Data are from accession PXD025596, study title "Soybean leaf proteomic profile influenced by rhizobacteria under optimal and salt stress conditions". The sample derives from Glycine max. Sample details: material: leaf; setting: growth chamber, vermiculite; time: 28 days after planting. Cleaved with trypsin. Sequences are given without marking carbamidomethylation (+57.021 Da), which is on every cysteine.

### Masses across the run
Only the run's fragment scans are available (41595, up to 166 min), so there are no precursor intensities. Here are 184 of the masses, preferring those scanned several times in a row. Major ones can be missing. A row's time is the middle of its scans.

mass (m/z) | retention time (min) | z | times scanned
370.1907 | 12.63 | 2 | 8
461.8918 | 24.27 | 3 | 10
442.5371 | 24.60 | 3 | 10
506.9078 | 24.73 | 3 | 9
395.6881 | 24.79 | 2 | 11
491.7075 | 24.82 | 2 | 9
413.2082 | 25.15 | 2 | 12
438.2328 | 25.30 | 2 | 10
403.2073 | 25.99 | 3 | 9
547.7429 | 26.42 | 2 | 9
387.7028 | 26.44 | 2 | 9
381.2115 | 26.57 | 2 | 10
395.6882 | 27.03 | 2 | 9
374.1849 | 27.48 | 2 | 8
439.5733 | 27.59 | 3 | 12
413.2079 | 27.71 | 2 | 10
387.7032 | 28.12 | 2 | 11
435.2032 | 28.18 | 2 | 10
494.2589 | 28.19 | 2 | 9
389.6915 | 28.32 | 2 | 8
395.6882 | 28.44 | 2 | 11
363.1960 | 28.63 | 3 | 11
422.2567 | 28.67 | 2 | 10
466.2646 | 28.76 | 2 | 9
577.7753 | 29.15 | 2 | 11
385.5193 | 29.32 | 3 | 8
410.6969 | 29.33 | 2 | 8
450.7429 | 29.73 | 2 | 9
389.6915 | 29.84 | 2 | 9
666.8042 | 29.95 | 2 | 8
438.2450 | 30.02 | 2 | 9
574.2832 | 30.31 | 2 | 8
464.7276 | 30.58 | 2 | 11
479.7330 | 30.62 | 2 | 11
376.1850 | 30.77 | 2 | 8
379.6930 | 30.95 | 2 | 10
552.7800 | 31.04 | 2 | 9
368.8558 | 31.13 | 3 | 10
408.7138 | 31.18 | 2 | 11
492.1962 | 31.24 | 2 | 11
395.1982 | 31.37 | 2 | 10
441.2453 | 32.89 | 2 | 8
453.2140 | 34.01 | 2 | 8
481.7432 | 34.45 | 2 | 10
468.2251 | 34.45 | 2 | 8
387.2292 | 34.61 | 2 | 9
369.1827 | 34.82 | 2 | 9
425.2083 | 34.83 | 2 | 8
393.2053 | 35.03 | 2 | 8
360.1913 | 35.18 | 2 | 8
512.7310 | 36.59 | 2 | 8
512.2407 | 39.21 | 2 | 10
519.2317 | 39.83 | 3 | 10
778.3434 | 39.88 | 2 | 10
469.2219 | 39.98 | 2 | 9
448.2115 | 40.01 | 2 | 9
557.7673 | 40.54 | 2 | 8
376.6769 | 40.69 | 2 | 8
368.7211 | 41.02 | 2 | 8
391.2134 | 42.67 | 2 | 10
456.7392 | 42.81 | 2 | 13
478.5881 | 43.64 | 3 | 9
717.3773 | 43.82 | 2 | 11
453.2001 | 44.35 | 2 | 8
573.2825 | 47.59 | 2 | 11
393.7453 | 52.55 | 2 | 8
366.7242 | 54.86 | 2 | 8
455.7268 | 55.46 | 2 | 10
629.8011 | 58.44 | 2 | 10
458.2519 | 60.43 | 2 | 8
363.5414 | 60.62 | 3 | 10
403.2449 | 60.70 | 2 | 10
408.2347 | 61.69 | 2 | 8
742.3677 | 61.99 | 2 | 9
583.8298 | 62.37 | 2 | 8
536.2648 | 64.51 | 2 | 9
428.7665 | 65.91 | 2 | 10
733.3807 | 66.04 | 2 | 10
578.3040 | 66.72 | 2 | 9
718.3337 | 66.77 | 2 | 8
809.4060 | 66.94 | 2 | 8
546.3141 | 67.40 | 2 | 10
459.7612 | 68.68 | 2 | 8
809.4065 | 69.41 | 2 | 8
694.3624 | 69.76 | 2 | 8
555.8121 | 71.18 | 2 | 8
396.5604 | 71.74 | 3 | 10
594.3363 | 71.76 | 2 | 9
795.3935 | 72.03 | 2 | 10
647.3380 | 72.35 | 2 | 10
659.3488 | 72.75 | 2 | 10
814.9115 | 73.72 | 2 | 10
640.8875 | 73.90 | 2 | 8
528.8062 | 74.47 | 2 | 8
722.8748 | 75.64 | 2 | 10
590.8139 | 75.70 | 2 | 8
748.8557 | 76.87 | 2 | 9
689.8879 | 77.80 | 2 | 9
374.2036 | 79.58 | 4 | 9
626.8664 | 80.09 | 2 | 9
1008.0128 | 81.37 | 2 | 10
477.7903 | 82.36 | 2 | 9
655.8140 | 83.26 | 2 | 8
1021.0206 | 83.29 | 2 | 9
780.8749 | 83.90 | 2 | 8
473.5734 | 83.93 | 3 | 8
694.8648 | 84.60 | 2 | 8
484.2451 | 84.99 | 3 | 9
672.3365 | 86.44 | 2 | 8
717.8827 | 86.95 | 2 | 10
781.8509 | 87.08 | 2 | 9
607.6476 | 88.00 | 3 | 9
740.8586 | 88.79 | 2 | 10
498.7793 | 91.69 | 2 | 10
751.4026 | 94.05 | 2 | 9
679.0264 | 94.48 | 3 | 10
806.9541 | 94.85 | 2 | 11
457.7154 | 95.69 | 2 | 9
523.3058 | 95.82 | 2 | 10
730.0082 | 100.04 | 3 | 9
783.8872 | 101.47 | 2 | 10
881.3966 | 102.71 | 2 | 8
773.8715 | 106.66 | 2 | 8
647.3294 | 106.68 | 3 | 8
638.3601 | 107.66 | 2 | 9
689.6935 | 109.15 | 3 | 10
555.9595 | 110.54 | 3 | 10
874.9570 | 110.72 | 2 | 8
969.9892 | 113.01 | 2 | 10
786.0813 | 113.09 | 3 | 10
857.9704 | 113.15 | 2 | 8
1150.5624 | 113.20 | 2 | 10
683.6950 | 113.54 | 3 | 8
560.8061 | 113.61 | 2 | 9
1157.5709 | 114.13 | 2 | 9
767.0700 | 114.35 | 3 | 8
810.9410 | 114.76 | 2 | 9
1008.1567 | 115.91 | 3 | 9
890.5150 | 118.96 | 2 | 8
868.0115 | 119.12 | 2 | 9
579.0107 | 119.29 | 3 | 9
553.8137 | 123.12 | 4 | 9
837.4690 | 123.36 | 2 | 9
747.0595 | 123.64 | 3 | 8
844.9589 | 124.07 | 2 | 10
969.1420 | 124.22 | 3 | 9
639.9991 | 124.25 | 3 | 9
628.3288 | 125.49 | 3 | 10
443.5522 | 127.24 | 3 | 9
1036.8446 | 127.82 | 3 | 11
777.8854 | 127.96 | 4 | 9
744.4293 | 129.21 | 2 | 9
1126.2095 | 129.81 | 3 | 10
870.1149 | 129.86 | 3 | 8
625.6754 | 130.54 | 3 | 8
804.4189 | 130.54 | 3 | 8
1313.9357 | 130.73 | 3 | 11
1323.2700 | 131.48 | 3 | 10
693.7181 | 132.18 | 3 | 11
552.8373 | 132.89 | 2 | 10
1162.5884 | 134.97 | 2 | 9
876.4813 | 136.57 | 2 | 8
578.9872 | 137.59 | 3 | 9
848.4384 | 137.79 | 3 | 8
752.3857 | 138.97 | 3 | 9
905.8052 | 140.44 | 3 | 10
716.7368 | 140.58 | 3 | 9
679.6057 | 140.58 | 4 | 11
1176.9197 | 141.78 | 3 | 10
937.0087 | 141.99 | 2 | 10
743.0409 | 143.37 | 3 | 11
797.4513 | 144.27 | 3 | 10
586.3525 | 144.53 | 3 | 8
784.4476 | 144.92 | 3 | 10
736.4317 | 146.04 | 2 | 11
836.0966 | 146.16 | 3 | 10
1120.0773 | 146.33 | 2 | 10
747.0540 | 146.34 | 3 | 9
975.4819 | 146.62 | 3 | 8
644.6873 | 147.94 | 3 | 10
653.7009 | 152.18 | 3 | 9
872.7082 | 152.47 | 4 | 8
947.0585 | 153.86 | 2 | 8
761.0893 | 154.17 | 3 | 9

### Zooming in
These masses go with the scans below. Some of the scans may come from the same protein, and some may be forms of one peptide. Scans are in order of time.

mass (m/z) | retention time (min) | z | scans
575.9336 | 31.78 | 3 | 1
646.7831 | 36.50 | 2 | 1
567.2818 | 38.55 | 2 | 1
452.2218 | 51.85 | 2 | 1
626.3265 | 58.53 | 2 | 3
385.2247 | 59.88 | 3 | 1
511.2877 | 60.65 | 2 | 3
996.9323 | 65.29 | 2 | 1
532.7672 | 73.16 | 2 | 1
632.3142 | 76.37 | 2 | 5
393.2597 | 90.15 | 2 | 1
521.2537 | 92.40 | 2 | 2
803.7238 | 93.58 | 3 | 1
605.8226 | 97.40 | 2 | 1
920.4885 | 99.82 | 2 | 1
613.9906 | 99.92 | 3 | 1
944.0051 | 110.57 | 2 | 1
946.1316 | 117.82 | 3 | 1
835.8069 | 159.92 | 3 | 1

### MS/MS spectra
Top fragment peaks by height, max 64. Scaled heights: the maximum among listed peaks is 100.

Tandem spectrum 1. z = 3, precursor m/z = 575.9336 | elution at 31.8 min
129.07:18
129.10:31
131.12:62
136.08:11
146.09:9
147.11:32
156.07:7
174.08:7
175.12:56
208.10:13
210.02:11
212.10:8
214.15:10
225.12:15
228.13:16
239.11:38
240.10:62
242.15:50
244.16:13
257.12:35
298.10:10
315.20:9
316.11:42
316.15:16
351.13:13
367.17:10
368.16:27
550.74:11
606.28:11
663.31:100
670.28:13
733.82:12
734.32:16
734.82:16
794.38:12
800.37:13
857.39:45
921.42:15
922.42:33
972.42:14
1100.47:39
Possible identities:
1) LQQQQGADGHGSTNER, 99%
From: HECT-type E3 ubiquitin transferase (LOC100804501, I1LJ18)
Marked peaks: {"129.07": "int(GA)", "175.12": "y1", "214.15": "a2", "225.12": "b2-NH3", "242.15": "b2", "257.12": "int(QQ)", "550.74": "y11++", "606.28": "y5", "663.31": "y6", "670.28": "y13-NH3++", "733.82": "y14-H2O++", "734.32": "y14-NH3++", "734.82": "y14-NH3++ iso1", "800.37": "y7", "857.39": "y8", "972.42": "y9", "1100.47": "y11"}

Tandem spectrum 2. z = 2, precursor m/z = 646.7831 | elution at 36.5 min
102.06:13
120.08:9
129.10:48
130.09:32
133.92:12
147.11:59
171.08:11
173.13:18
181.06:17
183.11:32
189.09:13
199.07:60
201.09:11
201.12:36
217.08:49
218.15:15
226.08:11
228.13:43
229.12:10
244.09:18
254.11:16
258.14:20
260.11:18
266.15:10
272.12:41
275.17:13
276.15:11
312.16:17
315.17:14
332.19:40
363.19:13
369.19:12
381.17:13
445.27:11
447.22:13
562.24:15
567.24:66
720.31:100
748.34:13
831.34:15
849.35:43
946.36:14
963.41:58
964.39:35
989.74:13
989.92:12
Possible identities:
1) ESLNEGTDDNAK, 99%
From: Photosystem II D1 processing protein PSB27-H2, chloroplastic (LOC100805317, I1KV46)
Marked peaks: {"102.06": "a1", "129.10": "y1-H2O", "130.09": "y1-NH3", "147.11": "y1", "189.09": "a2", "199.07": "b2-H2O", "201.12": "y2-NH3", "217.08": "b2", "218.15": "y2", "226.08": "int(NE-H2O)", "228.13": "int(LN)", "244.09": "int(NE)", "312.16": "b3-H2O", "315.17": "y3-NH3", "332.19": "y3", "447.22": "y4", "562.24": "y5", "720.31": "y7", "831.34": "y8-H2O", "849.35": "y8", "946.36": "y9-NH3", "963.41": "y9"}

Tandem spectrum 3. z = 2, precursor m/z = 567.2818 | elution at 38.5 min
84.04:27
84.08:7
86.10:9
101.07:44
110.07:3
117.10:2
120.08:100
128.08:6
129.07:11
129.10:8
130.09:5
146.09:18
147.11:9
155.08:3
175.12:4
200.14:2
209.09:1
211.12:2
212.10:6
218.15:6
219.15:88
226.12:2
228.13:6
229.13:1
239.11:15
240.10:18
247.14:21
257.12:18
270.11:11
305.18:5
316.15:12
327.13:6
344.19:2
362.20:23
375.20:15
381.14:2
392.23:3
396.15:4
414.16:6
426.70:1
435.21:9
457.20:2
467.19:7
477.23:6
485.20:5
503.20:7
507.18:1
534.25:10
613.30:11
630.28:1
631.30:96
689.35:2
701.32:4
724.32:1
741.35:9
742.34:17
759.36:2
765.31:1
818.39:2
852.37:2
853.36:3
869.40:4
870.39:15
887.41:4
Possible identities:
1) FVQQPGDGSAK, 99%
From: RRM domain-containing protein (LOC100790439, I1K9U6)
Marked peaks: {"84.04": "imm Q-NH3", "84.08": "imm K-NH3", "101.07": "imm Q", "120.08": "imm F", "129.10": "y1-H2O", "130.09": "y1-NH3", "147.11": "y1", "155.08": "int(PG)", "200.14": "y2-H2O", "218.15": "y2", "219.15": "a2", "226.12": "int(QP)", "228.13": "int(VQ)", "229.13": "b2-H2O", "247.14": "b2", "257.12": "int(QQ)", "270.11": "int(PGD)", "305.18": "y3", "316.15": "y7++", "327.13": "int(PGDG)", "344.19": "y4-H2O", "362.20": "y4", "375.20": "b3", "414.16": "int(PGDGS)", "435.21": "y9-H2O++", "477.23": "y5", "485.20": "int(PGDGSA)", "534.25": "y6", "613.30": "y7-H2O", "631.30": "y7", "741.35": "y8-H2O", "742.34": "y8-NH3", "759.36": "y8", "869.40": "y9-H2O", "870.39": "y9-NH3"}

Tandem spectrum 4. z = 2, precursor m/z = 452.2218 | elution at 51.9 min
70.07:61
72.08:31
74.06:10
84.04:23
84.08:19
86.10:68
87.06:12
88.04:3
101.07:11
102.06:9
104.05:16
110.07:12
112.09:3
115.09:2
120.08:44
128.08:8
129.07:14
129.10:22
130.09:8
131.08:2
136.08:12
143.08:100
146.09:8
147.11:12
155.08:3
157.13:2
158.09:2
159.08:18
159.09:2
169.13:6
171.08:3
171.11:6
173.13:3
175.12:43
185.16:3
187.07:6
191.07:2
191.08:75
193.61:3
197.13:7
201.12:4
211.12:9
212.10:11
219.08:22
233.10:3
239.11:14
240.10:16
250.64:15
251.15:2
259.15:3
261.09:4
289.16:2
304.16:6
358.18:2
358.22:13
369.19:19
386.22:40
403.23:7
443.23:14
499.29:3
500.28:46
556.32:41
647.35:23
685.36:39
Possible identities:
1) SMEGLPNR, 99%
From: Coenzyme Q-binding protein COQ10 START domain-containing protein (C6TKG7)
Marked peaks: {"70.07": "imm P", "84.04": "imm E-H2O", "86.10": "imm L/I", "87.06": "imm N", "102.06": "imm E", "104.05": "imm M", "112.09": "imm R-NH3", "158.09": "y1-NH3", "159.08": "int(EG-CO)", "171.11": "int(GL)", "175.12": "y1", "187.07": "int(EG)", "191.08": "a2", "212.10": "int(PN)", "219.08": "b2", "233.10": "int(ME-CO)", "261.09": "int(ME)", "289.16": "y2", "369.19": "y3-NH3", "386.22": "y3", "499.29": "y4", "556.32": "y5", "685.36": "y6"}

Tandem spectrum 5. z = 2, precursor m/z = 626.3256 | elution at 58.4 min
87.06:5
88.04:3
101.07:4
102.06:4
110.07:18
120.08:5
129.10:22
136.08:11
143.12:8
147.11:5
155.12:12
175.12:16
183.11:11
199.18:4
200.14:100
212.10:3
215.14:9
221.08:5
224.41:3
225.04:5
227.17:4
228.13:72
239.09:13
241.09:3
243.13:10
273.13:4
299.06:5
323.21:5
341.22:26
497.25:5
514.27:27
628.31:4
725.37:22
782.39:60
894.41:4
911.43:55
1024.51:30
Possible identities:
1) NLIEGPNPNQR, 99%
From: Translocase of chloroplast (LOC100782594, I1N8J5)
Marked peaks: {"87.06": "a1", "101.07": "imm Q", "102.06": "imm E", "175.12": "y1", "199.18": "int(LI-CO)", "200.14": "a2", "212.10": "int(PN)", "215.14": "int(IE-CO)", "227.17": "int(LI)", "228.13": "b2", "243.13": "int(IE)", "323.21": "b3-H2O", "341.22": "b3", "497.25": "y4-NH3", "514.27": "y4", "628.31": "y5", "725.37": "y6", "782.39": "y7", "894.41": "y8-NH3", "911.43": "y8", "1024.51": "y9"}

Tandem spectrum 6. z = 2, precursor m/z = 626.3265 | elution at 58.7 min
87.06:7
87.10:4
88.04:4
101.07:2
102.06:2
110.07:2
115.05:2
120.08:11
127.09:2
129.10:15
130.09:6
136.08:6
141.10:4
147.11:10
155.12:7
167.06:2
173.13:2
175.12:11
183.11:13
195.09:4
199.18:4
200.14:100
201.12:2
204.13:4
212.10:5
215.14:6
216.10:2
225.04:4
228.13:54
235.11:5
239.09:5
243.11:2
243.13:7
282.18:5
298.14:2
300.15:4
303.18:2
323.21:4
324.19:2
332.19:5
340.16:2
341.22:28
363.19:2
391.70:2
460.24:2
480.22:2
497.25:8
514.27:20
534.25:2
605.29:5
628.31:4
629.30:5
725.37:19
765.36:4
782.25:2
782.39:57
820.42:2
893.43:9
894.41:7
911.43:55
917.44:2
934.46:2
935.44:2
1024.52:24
The same precursor as scan 5 and at about the same time. Recurring here: that scan's b3, y1, y4, y5, y6, y7, y8 and y9.
Possible identities:
1) NLIEGPNPNQR, 99%
From: Translocase of chloroplast (LOC100782594, I1N8J5)
Marked peaks: {"87.06": "a1", "101.07": "imm Q", "102.06": "imm E", "175.12": "y1", "200.14": "a2", "212.10": "int(PN)", "215.14": "int(IE-CO)", "228.13": "b2", "243.11": "int(NQ)", "243.13": "int(IE)", "300.15": "int(IEG)", "303.18": "y2", "323.21": "b3-H2O", "324.19": "b3-NH3", "340.16": "int(PNQ)", "341.22": "b3", "363.19": "y6++", "391.70": "y7++", "497.25": "y4-NH3", "514.27": "y4", "628.31": "y5", "725.37": "y6", "765.36": "y7-NH3", "782.39": "y7", "893.43": "y8-H2O", "894.41": "y8-NH3", "911.43": "y8", "1024.52": "y9"}

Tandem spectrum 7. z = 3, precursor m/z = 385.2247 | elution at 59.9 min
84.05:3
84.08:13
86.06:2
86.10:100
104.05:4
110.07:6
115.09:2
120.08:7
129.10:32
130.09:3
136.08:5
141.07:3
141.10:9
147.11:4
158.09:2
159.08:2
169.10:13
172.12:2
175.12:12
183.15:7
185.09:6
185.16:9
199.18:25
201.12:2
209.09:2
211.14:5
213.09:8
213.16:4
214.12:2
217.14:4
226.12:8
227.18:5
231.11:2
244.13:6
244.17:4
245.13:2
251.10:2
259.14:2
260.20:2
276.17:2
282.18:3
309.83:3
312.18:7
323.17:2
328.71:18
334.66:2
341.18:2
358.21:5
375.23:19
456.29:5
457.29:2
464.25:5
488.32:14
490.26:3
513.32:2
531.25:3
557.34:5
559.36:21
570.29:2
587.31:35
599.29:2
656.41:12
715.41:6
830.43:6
Possible identities:
1) ILPDKPDLSR, 99%
From: Coenzyme Q-binding protein COQ10 START domain-containing protein (C6TKG7)
Marked peaks: {"84.08": "imm K-NH3", "86.10": "imm L/I", "158.09": "y1-NH3", "175.12": "y1", "183.15": "int(LP-CO)", "185.09": "int(PD-CO)", "199.18": "a2", "201.12": "int(LS)", "211.14": "int(LP)", "213.09": "int(PD)", "227.18": "b2", "244.13": "int(DK)", "309.83": "y8+++", "341.18": "int(PDK)", "358.21": "y6++", "375.23": "y3", "464.25": "y8++", "490.26": "y4", "570.29": "y5-NH3", "587.31": "y5", "715.41": "y6", "830.43": "y7"}

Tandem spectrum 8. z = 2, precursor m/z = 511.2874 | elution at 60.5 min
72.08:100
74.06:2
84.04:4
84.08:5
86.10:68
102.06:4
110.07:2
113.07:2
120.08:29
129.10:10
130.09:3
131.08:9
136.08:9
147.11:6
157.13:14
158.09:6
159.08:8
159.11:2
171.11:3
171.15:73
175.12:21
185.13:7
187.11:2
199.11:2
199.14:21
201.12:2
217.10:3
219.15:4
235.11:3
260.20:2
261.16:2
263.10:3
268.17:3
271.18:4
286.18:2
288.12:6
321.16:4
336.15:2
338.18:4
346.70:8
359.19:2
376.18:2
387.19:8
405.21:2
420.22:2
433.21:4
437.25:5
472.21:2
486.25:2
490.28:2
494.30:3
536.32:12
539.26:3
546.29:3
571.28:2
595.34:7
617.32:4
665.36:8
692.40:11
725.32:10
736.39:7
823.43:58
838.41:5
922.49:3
Possible identities:
1) VVSAEVVYR, 99%
From: RRM domain-containing protein (LOC100790439, I1K9U6)
Marked peaks: {"72.08": "imm V", "84.04": "imm E-H2O", "102.06": "imm E", "131.08": "int(SA-CO)", "136.08": "imm Y", "158.09": "y1-NH3", "159.08": "int(SA)", "159.11": "int(VS-CO)", "171.15": "a2", "175.12": "y1", "187.11": "int(VS)", "199.14": "b2", "268.17": "b3-H2O", "286.18": "b3", "288.12": "int(SAE)", "321.16": "y2-NH3", "338.18": "y2", "387.19": "int(VSAE)", "420.22": "y3-NH3", "437.25": "y3", "486.25": "b5", "536.32": "y4", "665.36": "y5", "736.39": "y6", "823.43": "y7", "922.49": "y8"}

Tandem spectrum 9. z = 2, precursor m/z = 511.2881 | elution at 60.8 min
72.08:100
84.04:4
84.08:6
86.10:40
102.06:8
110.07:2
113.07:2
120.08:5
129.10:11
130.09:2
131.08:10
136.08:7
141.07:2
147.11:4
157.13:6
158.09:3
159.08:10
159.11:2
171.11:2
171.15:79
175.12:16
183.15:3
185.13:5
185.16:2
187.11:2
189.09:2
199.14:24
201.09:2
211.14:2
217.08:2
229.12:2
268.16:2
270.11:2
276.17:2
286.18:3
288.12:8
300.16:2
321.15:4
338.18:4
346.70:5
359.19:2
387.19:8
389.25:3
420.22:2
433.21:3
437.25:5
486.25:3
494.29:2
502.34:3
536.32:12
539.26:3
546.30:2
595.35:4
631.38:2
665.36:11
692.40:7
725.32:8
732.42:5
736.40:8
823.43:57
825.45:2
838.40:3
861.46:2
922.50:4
The same precursor as scan 8 and at about the same time. The peaks in common include that scan's y1, y2, y3, y4, y5, y6, y7 and y8.
Possible identities:
1) VVSAEVVYR, 99%
From: RRM domain-containing protein (LOC100790439, I1K9U6)
Marked peaks: {"72.08": "imm V", "84.04": "imm E-H2O", "102.06": "imm E", "136.08": "imm Y", "158.09": "y1-NH3", "159.11": "int(VS-CO)", "171.15": "a2", "175.12": "y1", "187.11": "int(VS)", "199.14": "b2", "201.09": "int(AE)", "229.12": "int(EV)", "268.16": "b3-H2O", "286.18": "b3", "300.16": "int(AEV)", "321.15": "y2-NH3", "338.18": "y2", "387.19": "int(VSAE)", "420.22": "y3-NH3", "437.25": "y3", "486.25": "b5", "536.32": "y4", "665.36": "y5", "736.40": "y6", "823.43": "y7", "922.50": "y8"}
Looks chimeric with: ASETELLTR/2 at m/z 510.27, with b2 159.08, y2 276.17, b3 288.12, y3 389.25, y4 502.34, y5 631.38, y6 732.42

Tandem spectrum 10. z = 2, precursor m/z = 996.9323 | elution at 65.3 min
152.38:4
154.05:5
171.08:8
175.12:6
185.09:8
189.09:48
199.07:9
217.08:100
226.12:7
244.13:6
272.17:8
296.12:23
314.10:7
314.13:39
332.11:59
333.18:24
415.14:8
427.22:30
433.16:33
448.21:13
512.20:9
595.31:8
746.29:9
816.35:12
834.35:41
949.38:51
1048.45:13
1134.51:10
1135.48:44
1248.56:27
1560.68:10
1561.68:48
Possible identities:
1) SEDTPSELSVNGEEADKAD, 90%
From: RRM domain-containing protein (LOC100790439, I1K9U6)
Marked peaks: {"185.09": "int(PS)", "189.09": "a2", "199.07": "b2-H2O", "217.08": "b2", "244.13": "int(DK)", "296.12": "int(DTP-H2O)", "314.10": "b3-H2O", "314.13": "int(DTP)", "332.11": "b3", "333.18": "y3", "415.14": "b4-H2O", "427.22": "int(PSEL)", "433.16": "b4", "448.21": "y4", "512.20": "b5-H2O", "746.29": "b7", "816.35": "y8-H2O", "834.35": "y8"}

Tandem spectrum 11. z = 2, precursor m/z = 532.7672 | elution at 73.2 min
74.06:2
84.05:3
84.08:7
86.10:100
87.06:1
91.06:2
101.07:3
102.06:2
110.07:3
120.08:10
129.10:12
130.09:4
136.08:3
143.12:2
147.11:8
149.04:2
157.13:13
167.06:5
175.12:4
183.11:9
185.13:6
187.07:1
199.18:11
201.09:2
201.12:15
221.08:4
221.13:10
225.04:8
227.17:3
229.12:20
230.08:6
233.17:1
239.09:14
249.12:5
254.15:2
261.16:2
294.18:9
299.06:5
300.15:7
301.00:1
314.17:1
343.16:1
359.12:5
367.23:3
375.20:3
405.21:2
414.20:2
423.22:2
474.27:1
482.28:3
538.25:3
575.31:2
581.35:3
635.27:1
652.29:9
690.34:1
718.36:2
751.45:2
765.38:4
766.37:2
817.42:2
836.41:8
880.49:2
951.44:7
Possible identities:
1) LDAINDEFK, 99%
From: Succinate dehydrogenase [ubiquinone] iron-sulfur subunit, mitochondrial (LOC100815377, A0A0R4J5X9)
Marked peaks: {"84.05": "imm E-H2O", "84.08": "imm K-NH3", "86.10": "imm L/I", "87.06": "imm N", "102.06": "imm E", "120.08": "imm F", "129.10": "y1-H2O", "130.09": "y1-NH3", "147.11": "y1", "157.13": "int(AI-CO)", "185.13": "int(AI)", "187.07": "int(DA)", "201.12": "a2", "229.12": "b2", "230.08": "int(ND)", "294.18": "y2", "300.15": "b3", "343.16": "int(IND)", "359.12": "int(NDE)", "405.21": "y3-H2O", "414.20": "int(DAIN)", "423.22": "y3", "538.25": "y4", "635.27": "y5-NH3", "652.29": "y5", "765.38": "y6", "836.41": "y7", "951.44": "y8"}
Looks chimeric with: ILFDTVNNK/2 at m/z 532.29, with b2 227.17, y2 261.16, y3 375.20, y4 474.27, y5 575.31, y6 690.34

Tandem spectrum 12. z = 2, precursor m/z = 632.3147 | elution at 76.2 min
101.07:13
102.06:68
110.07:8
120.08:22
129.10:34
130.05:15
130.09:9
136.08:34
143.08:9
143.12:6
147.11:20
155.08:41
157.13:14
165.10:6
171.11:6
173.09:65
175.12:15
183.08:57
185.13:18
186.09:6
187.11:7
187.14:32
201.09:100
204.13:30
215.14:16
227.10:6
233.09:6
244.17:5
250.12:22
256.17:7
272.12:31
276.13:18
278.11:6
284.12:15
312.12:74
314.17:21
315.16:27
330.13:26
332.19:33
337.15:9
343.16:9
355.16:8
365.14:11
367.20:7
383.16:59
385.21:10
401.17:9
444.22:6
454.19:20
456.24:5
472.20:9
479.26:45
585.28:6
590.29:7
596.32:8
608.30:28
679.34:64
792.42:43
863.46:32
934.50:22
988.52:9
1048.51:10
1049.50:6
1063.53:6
Possible identities:
1) EAEAALAEFQGK, 99%
From: RRM domain-containing protein (LOC100790439, I1K9U6)
Marked peaks: {"101.07": "imm Q", "102.06": "a1", "120.08": "imm F", "129.10": "y1-H2O", "130.09": "y1-NH3", "143.08": "int(AA)", "147.11": "y1", "157.13": "int(AL-CO)", "173.09": "a2", "183.08": "b2-H2O", "185.13": "int(AL)", "186.09": "int(QG)", "187.11": "y2-NH3", "201.09": "b2", "204.13": "y2", "256.17": "int(AAL)", "272.12": "int(AEA)", "276.13": "int(FQ)", "312.12": "b3-H2O", "315.16": "y3-NH3", "330.13": "b3", "332.19": "y3", "343.16": "int(AEAA)", "383.16": "b4-H2O", "385.21": "int(EAAL)", "401.17": "b4", "454.19": "b5-H2O", "472.20": "b5", "479.26": "y4", "590.29": "y5-H2O", "608.30": "y5", "679.34": "y6", "792.42": "y7", "863.46": "y8", "934.50": "y9"}

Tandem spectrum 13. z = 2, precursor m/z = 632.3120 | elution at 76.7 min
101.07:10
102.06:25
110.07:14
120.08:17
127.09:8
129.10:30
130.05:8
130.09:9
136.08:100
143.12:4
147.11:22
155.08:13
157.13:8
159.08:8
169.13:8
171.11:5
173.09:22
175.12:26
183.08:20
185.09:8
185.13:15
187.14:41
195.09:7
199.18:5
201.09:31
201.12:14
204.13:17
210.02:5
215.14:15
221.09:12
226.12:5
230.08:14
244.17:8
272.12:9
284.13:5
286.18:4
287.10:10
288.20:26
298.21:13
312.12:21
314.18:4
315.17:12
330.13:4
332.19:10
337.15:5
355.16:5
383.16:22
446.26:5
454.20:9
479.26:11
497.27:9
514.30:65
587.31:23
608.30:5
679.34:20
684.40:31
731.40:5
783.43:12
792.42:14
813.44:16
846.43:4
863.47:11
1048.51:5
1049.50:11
Same precursor as scan 12 and at about the same time. Recurring here: scan 12's y1, y2, y3, y4, y5, y6, y7 and y8.
Possible identities:
1) EAEAALAEFQGK, 99%
From: RRM domain-containing protein (LOC100790439, I1K9U6)
Marked peaks: {"101.07": "imm Q", "102.06": "a1", "120.08": "imm F", "129.10": "y1-H2O", "130.09": "y1-NH3", "147.11": "y1", "173.09": "a2", "183.08": "b2-H2O", "201.09": "b2", "204.13": "y2", "272.12": "int(AEA)", "312.12": "b3-H2O", "315.17": "y3-NH3", "330.13": "b3", "332.19": "y3", "383.16": "b4-H2O", "454.20": "b5-H2O", "479.26": "y4", "608.30": "y5", "679.34": "y6", "792.42": "y7", "846.43": "y8-NH3", "863.47": "y8"}

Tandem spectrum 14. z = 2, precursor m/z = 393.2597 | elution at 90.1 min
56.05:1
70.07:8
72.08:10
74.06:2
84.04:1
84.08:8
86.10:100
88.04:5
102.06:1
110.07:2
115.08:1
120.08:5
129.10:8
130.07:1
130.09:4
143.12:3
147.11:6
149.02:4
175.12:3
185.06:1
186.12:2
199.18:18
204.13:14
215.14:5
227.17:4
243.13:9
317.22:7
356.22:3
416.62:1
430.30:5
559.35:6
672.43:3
Possible identities:
1) LLELLGK, 75%
2) LIELLGK, 20%
Mass alone cannot separate the I and L versions.
From: a variant or close relative of Translocase of chloroplast (LOC100782594, I1N8J5)
Marked peaks for the first candidate: {"84.04": "imm E-H2O", "84.08": "imm K-NH3", "86.10": "imm L/I", "102.06": "imm E", "129.10": "y1-H2O", "130.09": "y1-NH3", "147.11": "y1", "186.12": "y2-H2O", "199.18": "a2", "204.13": "y2", "215.14": "int(LE-CO)", "227.17": "b2", "243.13": "int(LE)", "317.22": "y3", "356.22": "b3", "430.30": "y4", "559.35": "y5", "672.43": "y6"}

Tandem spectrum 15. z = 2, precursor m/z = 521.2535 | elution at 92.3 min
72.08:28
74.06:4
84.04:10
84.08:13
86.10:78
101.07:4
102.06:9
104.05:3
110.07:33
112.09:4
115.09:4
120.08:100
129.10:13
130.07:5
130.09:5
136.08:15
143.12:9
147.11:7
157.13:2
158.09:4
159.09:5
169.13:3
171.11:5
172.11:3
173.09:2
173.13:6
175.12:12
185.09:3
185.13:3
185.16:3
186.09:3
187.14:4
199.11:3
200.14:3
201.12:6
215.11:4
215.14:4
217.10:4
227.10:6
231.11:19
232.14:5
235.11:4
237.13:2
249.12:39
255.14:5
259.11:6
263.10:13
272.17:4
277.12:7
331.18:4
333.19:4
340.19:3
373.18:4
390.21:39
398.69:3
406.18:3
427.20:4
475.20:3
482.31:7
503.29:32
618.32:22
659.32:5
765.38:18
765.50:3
Possible identities:
1) EFFDLGTGR, 99%
From: RRM domain-containing protein (LOC100790439, I1K9U6)
Marked peaks: {"74.06": "imm T", "84.04": "imm E-H2O", "86.10": "imm L/I", "102.06": "a1", "112.09": "imm R-NH3", "120.08": "imm F", "143.12": "int(LG-CO)", "158.09": "y1-NH3", "171.11": "int(LG)", "175.12": "y1", "215.11": "y2-NH3", "232.14": "y2", "235.11": "int(FD-CO)", "249.12": "a2", "259.11": "b2-H2O", "263.10": "int(FD)", "277.12": "b2", "333.19": "y3", "373.18": "y4-NH3", "390.21": "y4", "406.18": "b3-H2O", "503.29": "y5", "618.32": "y6", "765.38": "y7"}

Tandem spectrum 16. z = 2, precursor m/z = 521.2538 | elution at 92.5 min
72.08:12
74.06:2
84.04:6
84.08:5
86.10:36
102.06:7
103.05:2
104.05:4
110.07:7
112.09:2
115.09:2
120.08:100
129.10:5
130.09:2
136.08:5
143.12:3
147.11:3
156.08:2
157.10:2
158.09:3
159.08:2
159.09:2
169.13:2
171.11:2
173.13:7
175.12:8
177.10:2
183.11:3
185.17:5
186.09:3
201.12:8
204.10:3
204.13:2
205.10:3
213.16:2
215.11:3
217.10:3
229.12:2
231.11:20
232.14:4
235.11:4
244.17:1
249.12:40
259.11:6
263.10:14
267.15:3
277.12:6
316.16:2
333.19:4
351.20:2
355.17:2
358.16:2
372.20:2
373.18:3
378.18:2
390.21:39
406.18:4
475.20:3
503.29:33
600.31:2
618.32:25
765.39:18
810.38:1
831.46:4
The same precursor as scan 15 and at about the same time. Recurring here: that scan's b2, y1, y2, y3, y4, y5, y6 and y7.
Possible identities:
1) EFFDLGTGR, 99%
From: RRM domain-containing protein (LOC100790439, I1K9U6)
Marked peaks: {"74.06": "imm T", "84.04": "imm E-H2O", "86.10": "imm L/I", "102.06": "a1", "112.09": "imm R-NH3", "120.08": "imm F", "143.12": "int(LG-CO)", "158.09": "y1-NH3", "159.08": "int(GT)", "171.11": "int(LG)", "175.12": "y1", "201.12": "int(DL-CO)", "215.11": "y2-NH3", "229.12": "int(DL)", "232.14": "y2", "235.11": "int(FD-CO)", "249.12": "a2", "259.11": "b2-H2O", "263.10": "int(FD)", "277.12": "b2", "316.16": "y3-NH3", "333.19": "y3", "372.20": "y4-H2O", "373.18": "y4-NH3", "390.21": "y4", "406.18": "b3-H2O", "503.29": "y5", "600.31": "y6-H2O", "618.32": "y6", "765.39": "y7"}

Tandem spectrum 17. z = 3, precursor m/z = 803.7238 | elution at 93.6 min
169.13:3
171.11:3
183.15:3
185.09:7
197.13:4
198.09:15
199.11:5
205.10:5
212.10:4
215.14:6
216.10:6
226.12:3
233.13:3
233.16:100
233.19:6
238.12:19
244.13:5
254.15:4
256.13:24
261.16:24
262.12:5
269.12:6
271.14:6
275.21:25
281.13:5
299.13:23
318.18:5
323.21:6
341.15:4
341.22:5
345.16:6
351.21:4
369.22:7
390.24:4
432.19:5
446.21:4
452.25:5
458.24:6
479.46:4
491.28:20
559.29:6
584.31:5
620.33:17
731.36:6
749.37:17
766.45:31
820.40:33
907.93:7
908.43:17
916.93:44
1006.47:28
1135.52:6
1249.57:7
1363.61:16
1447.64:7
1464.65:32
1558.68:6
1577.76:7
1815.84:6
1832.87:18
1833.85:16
Possible identities:
1) LFGGTTPGTITNNEWAEETDKK, 99%
From: Uncharacterized protein (LOC100305508, C6SVD6)
Marked peaks: {"171.11": "int(TP-CO)", "197.13": "int(TI-H2O)", "198.09": "int(TN-H2O)", "199.11": "int(TP)", "205.10": "int(FG)", "215.14": "int(TI)", "216.10": "int(TN)", "233.16": "a2", "238.12": "int(TPG-H2O)", "244.13": "int(DK)", "256.13": "int(TPG)", "261.16": "b2", "262.12": "int(FGG)", "275.21": "y2", "318.18": "b3", "369.22": "int(PGTI)", "390.24": "y3", "458.24": "b5-H2O", "491.28": "y4", "559.29": "b6-H2O", "584.31": "int(PGTITN)", "620.33": "y5", "731.36": "y6-H2O", "749.37": "y6", "820.40": "y7", "907.93": "y16-H2O++", "908.43": "y16-NH3++", "916.93": "y16++", "1006.47": "y8", "1135.52": "y9", "1249.57": "y10", "1363.61": "y11", "1447.64": "y12-NH3", "1464.65": "y12", "1577.76": "y13", "1815.84": "y16-NH3", "1832.87": "y16"}

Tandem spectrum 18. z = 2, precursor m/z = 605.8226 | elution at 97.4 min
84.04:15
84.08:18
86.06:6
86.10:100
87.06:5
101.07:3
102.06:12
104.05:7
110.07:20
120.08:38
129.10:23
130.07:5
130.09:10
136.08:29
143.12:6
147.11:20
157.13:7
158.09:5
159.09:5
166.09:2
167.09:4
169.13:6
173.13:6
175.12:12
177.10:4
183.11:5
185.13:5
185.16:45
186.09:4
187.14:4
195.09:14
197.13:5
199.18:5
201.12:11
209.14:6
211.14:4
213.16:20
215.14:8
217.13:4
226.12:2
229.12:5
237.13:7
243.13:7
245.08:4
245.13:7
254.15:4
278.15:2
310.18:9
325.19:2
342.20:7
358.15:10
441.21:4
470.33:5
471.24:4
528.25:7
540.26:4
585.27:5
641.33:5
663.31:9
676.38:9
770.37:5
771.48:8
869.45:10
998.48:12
Possible identities:
1) VLEVELSMYK, 99%
From: RRM domain-containing protein (LOC100790439, I1K9U6)
Marked peaks: {"84.04": "imm E-H2O", "84.08": "imm K-NH3", "86.10": "imm L/I", "102.06": "imm E", "104.05": "imm M", "129.10": "y1-H2O", "130.09": "y1-NH3", "136.08": "imm Y", "147.11": "y1", "173.13": "int(LS-CO)", "183.11": "int(LS-H2O)", "185.16": "a2", "201.12": "int(LS)", "213.16": "b2", "215.14": "int(LE-CO)", "229.12": "int(EV)", "243.13": "int(LE)", "310.18": "y2", "342.20": "b3", "441.21": "y3", "528.25": "y4", "641.33": "y5", "770.37": "y6", "869.45": "y7", "998.48": "y8"}

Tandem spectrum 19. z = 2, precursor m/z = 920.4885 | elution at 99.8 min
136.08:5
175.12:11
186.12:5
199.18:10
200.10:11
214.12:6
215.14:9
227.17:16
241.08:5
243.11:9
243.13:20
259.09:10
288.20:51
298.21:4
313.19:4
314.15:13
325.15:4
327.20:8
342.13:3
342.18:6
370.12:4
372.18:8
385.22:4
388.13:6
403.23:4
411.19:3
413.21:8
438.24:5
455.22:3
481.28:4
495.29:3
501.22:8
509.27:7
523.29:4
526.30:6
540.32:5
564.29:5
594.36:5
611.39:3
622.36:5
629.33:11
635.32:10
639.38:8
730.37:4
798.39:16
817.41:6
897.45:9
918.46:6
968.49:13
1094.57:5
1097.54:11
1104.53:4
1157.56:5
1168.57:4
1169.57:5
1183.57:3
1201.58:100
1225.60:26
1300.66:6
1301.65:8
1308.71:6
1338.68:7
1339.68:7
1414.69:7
Possible identities:
1) LLAQNVPWTSTPEDIR, 90%
From: RRM domain-containing protein (LOC100790439, I1K9U6)
Marked peaks: {"175.12": "y1", "186.12": "int(NV-CO)", "199.18": "a2", "200.10": "int(AQ)", "214.12": "int(NV)", "227.17": "b2", "243.11": "int(QN)", "288.20": "y2", "298.21": "b3", "313.19": "int(LAQ)", "314.15": "int(AQN)", "342.13": "int(PED)", "342.18": "int(QNV)", "385.22": "y3-H2O", "403.23": "y3", "413.21": "int(AQNV)", "455.22": "int(PEDI)", "523.29": "b5-NH3", "540.32": "b5", "611.39": "a6", "622.36": "b6-NH3", "629.33": "y5", "639.38": "b6", "730.37": "y6", "798.39": "y14-H2O++", "817.41": "y7", "918.46": "y8", "1104.53": "y9", "1183.57": "y10-H2O", "1201.58": "y10", "1300.66": "y11", "1308.71": "b12", "1414.69": "y12"}
Looks chimeric with: IEEELGAEAVYAGANFR/2 at m/z 919.95, with b2 243.13, b3 372.18, b4 501.22, y5 564.29, y6 635.32, y8 897.45, y9 968.49, y10 1097.54, y11 1168.57, y12 1225.60, y13 1338.68

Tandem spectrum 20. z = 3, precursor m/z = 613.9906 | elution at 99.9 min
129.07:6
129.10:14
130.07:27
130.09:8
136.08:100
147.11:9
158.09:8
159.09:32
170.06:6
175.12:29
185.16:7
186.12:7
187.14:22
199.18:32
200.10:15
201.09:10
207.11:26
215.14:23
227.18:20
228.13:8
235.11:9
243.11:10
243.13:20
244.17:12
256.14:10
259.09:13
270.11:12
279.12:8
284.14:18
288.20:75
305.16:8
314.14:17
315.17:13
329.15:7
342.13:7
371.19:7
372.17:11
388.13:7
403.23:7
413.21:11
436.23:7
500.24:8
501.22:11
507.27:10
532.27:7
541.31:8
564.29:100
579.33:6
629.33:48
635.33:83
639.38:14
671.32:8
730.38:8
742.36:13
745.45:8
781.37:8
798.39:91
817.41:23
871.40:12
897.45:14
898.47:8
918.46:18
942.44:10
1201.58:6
The same neutral mass as scan 19, in a different charge state and at about the same time. Recurring here: scan 19's y1, y2, y3, y5, y6, y7, y8 and y10.
Possible identities:
1) LLAQNVPWTSTPEDIR, 99%
From: RRM domain-containing protein (LOC100790439, I1K9U6)
Marked peaks: {"158.09": "y1-NH3", "159.09": "imm W", "175.12": "y1", "199.18": "a2", "227.18": "b2", "288.20": "y2", "314.14": "int(AQN)", "315.17": "y5++", "342.13": "int(PED)", "403.23": "y3", "413.21": "int(AQNV)", "532.27": "y4", "629.33": "y5", "639.38": "b6", "730.38": "y6", "798.39": "y14-H2O++", "817.41": "y7", "918.46": "y8", "1201.58": "y10"}
Looks chimeric with: IEEELGAEAVYAGANFR/3 at m/z 613.63, with b2 243.13, b3 372.17, y3 436.23, b4 501.22, y4 507.27, y5 564.29, y6 635.33, b6 671.32, b7 742.36, b8 871.40, b9 942.44

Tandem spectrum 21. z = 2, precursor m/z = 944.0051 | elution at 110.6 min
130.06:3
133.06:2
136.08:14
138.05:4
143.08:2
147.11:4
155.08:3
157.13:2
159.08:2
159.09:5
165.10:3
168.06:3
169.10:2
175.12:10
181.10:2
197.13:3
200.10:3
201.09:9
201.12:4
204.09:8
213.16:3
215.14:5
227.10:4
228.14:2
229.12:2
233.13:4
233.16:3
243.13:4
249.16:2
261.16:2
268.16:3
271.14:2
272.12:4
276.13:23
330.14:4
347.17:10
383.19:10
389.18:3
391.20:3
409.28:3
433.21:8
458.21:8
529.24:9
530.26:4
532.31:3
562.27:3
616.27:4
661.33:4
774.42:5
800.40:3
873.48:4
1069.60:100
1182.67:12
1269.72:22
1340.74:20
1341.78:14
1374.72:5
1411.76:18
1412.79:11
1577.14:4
Possible identities:
1) EAFQAASIPVVLVENSGR, 99%
From: Translocase of chloroplast (LOC100782594, I1N8J5)
Marked peaks: {"143.08": "int(AA)", "159.08": "int(AS)", "175.12": "y1", "197.13": "int(PV)", "200.10": "int(QA)", "201.09": "b2", "201.12": "int(SI)", "213.16": "int(VL)", "229.12": "int(VE)", "271.14": "int(QAA)", "276.13": "int(FQ)", "330.14": "b3-H2O", "347.17": "int(AFQ)", "409.28": "int(IPVV)", "433.21": "y4", "458.21": "b4-H2O", "529.24": "b5-H2O", "562.27": "y5", "661.33": "y6", "774.42": "y7", "800.40": "b8-H2O", "873.48": "y8", "1069.60": "y10", "1182.67": "y11", "1269.72": "y12", "1340.74": "y13"}

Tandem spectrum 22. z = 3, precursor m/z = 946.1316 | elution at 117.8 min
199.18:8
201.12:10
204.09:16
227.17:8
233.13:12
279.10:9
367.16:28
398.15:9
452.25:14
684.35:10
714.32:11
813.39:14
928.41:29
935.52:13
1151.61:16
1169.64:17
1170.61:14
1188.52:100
Possible identities:
1) AIVTLTHAQFSPPDGLPYDEFFSQR, 90%
From: Translocase of chloroplast (LOC100782594, I1N8J5)
Marked peaks: {"201.12": "int(VT)", "279.10": "int(YD)", "367.16": "int(PPDG)", "684.35": "y5", "813.39": "y6", "928.41": "y7", "935.52": "b9", "1151.61": "b11-H2O", "1169.64": "b11", "1188.52": "y9"}

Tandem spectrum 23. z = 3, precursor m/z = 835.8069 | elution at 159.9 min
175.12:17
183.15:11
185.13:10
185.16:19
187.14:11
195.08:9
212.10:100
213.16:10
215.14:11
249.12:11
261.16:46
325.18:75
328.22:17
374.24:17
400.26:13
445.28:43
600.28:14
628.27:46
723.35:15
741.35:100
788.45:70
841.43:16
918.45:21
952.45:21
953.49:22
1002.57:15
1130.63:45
Possible identities:
1) VLPNGTAWIPNLVQTITEIALNK, 90%
From: Translocase of chloroplast (LOC100782594, I1N8J5)
Marked peaks: {"185.16": "a2", "213.16": "b2", "261.16": "y2", "325.18": "int(LPN)", "374.24": "y3", "445.28": "y4", "788.45": "y7", "1130.63": "y10"}

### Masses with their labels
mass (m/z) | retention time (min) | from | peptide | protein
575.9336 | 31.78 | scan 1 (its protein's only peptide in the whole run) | LQQQQGADGHGSTNER | HECT-type E3 ubiquitin transferase (I1LJ18) (rests on one peptide)
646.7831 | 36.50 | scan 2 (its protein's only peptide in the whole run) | ESLNEGTDDNAK | Photosystem II D1 processing protein PSB27-H2, chloroplastic (I1KV46) (rests on one peptide)
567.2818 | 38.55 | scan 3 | FVQQPGDGSAK | RRM domain-containing protein (I1K9U6)
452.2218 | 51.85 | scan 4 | SMEGLPNR | Coenzyme Q-binding protein COQ10 START domain-containing protein (C6TKG7)
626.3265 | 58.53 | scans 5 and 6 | NLIEGPNPNQR | Translocase of chloroplast (I1N8J5)
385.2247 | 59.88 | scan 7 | ILPDKPDLSR | Coenzyme Q-binding protein COQ10 START domain-containing protein (C6TKG7)
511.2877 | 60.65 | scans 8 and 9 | VVSAEVVYR | RRM domain-containing protein (I1K9U6)
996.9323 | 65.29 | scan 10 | SEDTPSELSVNGEEADKAD | RRM domain-containing protein (I1K9U6)
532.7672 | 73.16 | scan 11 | LDAINDEFK | Succinate dehydrogenase [ubiquinone] iron-sulfur subunit, mitochondrial (A0A0R4J5X9)
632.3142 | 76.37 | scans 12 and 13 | EAEAALAEFQGK | RRM domain-containing protein (I1K9U6)
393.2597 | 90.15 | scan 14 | LLELLGK (I or L uncertain) | a variant or close relative of Translocase of chloroplast (I1N8J5)
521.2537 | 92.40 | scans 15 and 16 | EFFDLGTGR | RRM domain-containing protein (I1K9U6)
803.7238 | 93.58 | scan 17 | LFGGTTPGTITNNEWAEETDKK | Uncharacterized protein (C6SVD6)
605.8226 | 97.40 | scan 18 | VLEVELSMYK | RRM domain-containing protein (I1K9U6)
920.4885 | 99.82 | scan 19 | LLAQNVPWTSTPEDIR | RRM domain-containing protein (I1K9U6)
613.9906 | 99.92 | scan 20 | LLAQNVPWTSTPEDIR | RRM domain-containing protein (I1K9U6)
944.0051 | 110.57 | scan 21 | EAFQAASIPVVLVENSGR | Translocase of chloroplast (I1N8J5)
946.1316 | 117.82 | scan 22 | AIVTLTHAQFSPPDGLPYDEFFSQR | Translocase of chloroplast (I1N8J5)
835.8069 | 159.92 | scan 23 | VLPNGTAWIPNLVQTITEIALNK | Translocase of chloroplast (I1N8J5)

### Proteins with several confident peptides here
- Scans 3, 8, 9, 10, 12, 13, 15, 16, 18, 19 and 20: 7 peptides of RRM domain-containing protein (LOC100790439, I1K9U6). These scans cover residues 90-105, 114-123, 200-217, 236-247, 262-272 and 297-315 of its 315 residues.
- Scans 4 and 7: 2 peptides of Coenzyme Q-binding protein COQ10 START domain-containing protein (C6TKG7). These scans cover residues 117-126 and 159-166 of its 223 residues.
- Scans 5, 6, 14, 21, 22 and 23: 5 peptides of Translocase of chloroplast (LOC100782594, I1N8J5) or of its close relatives.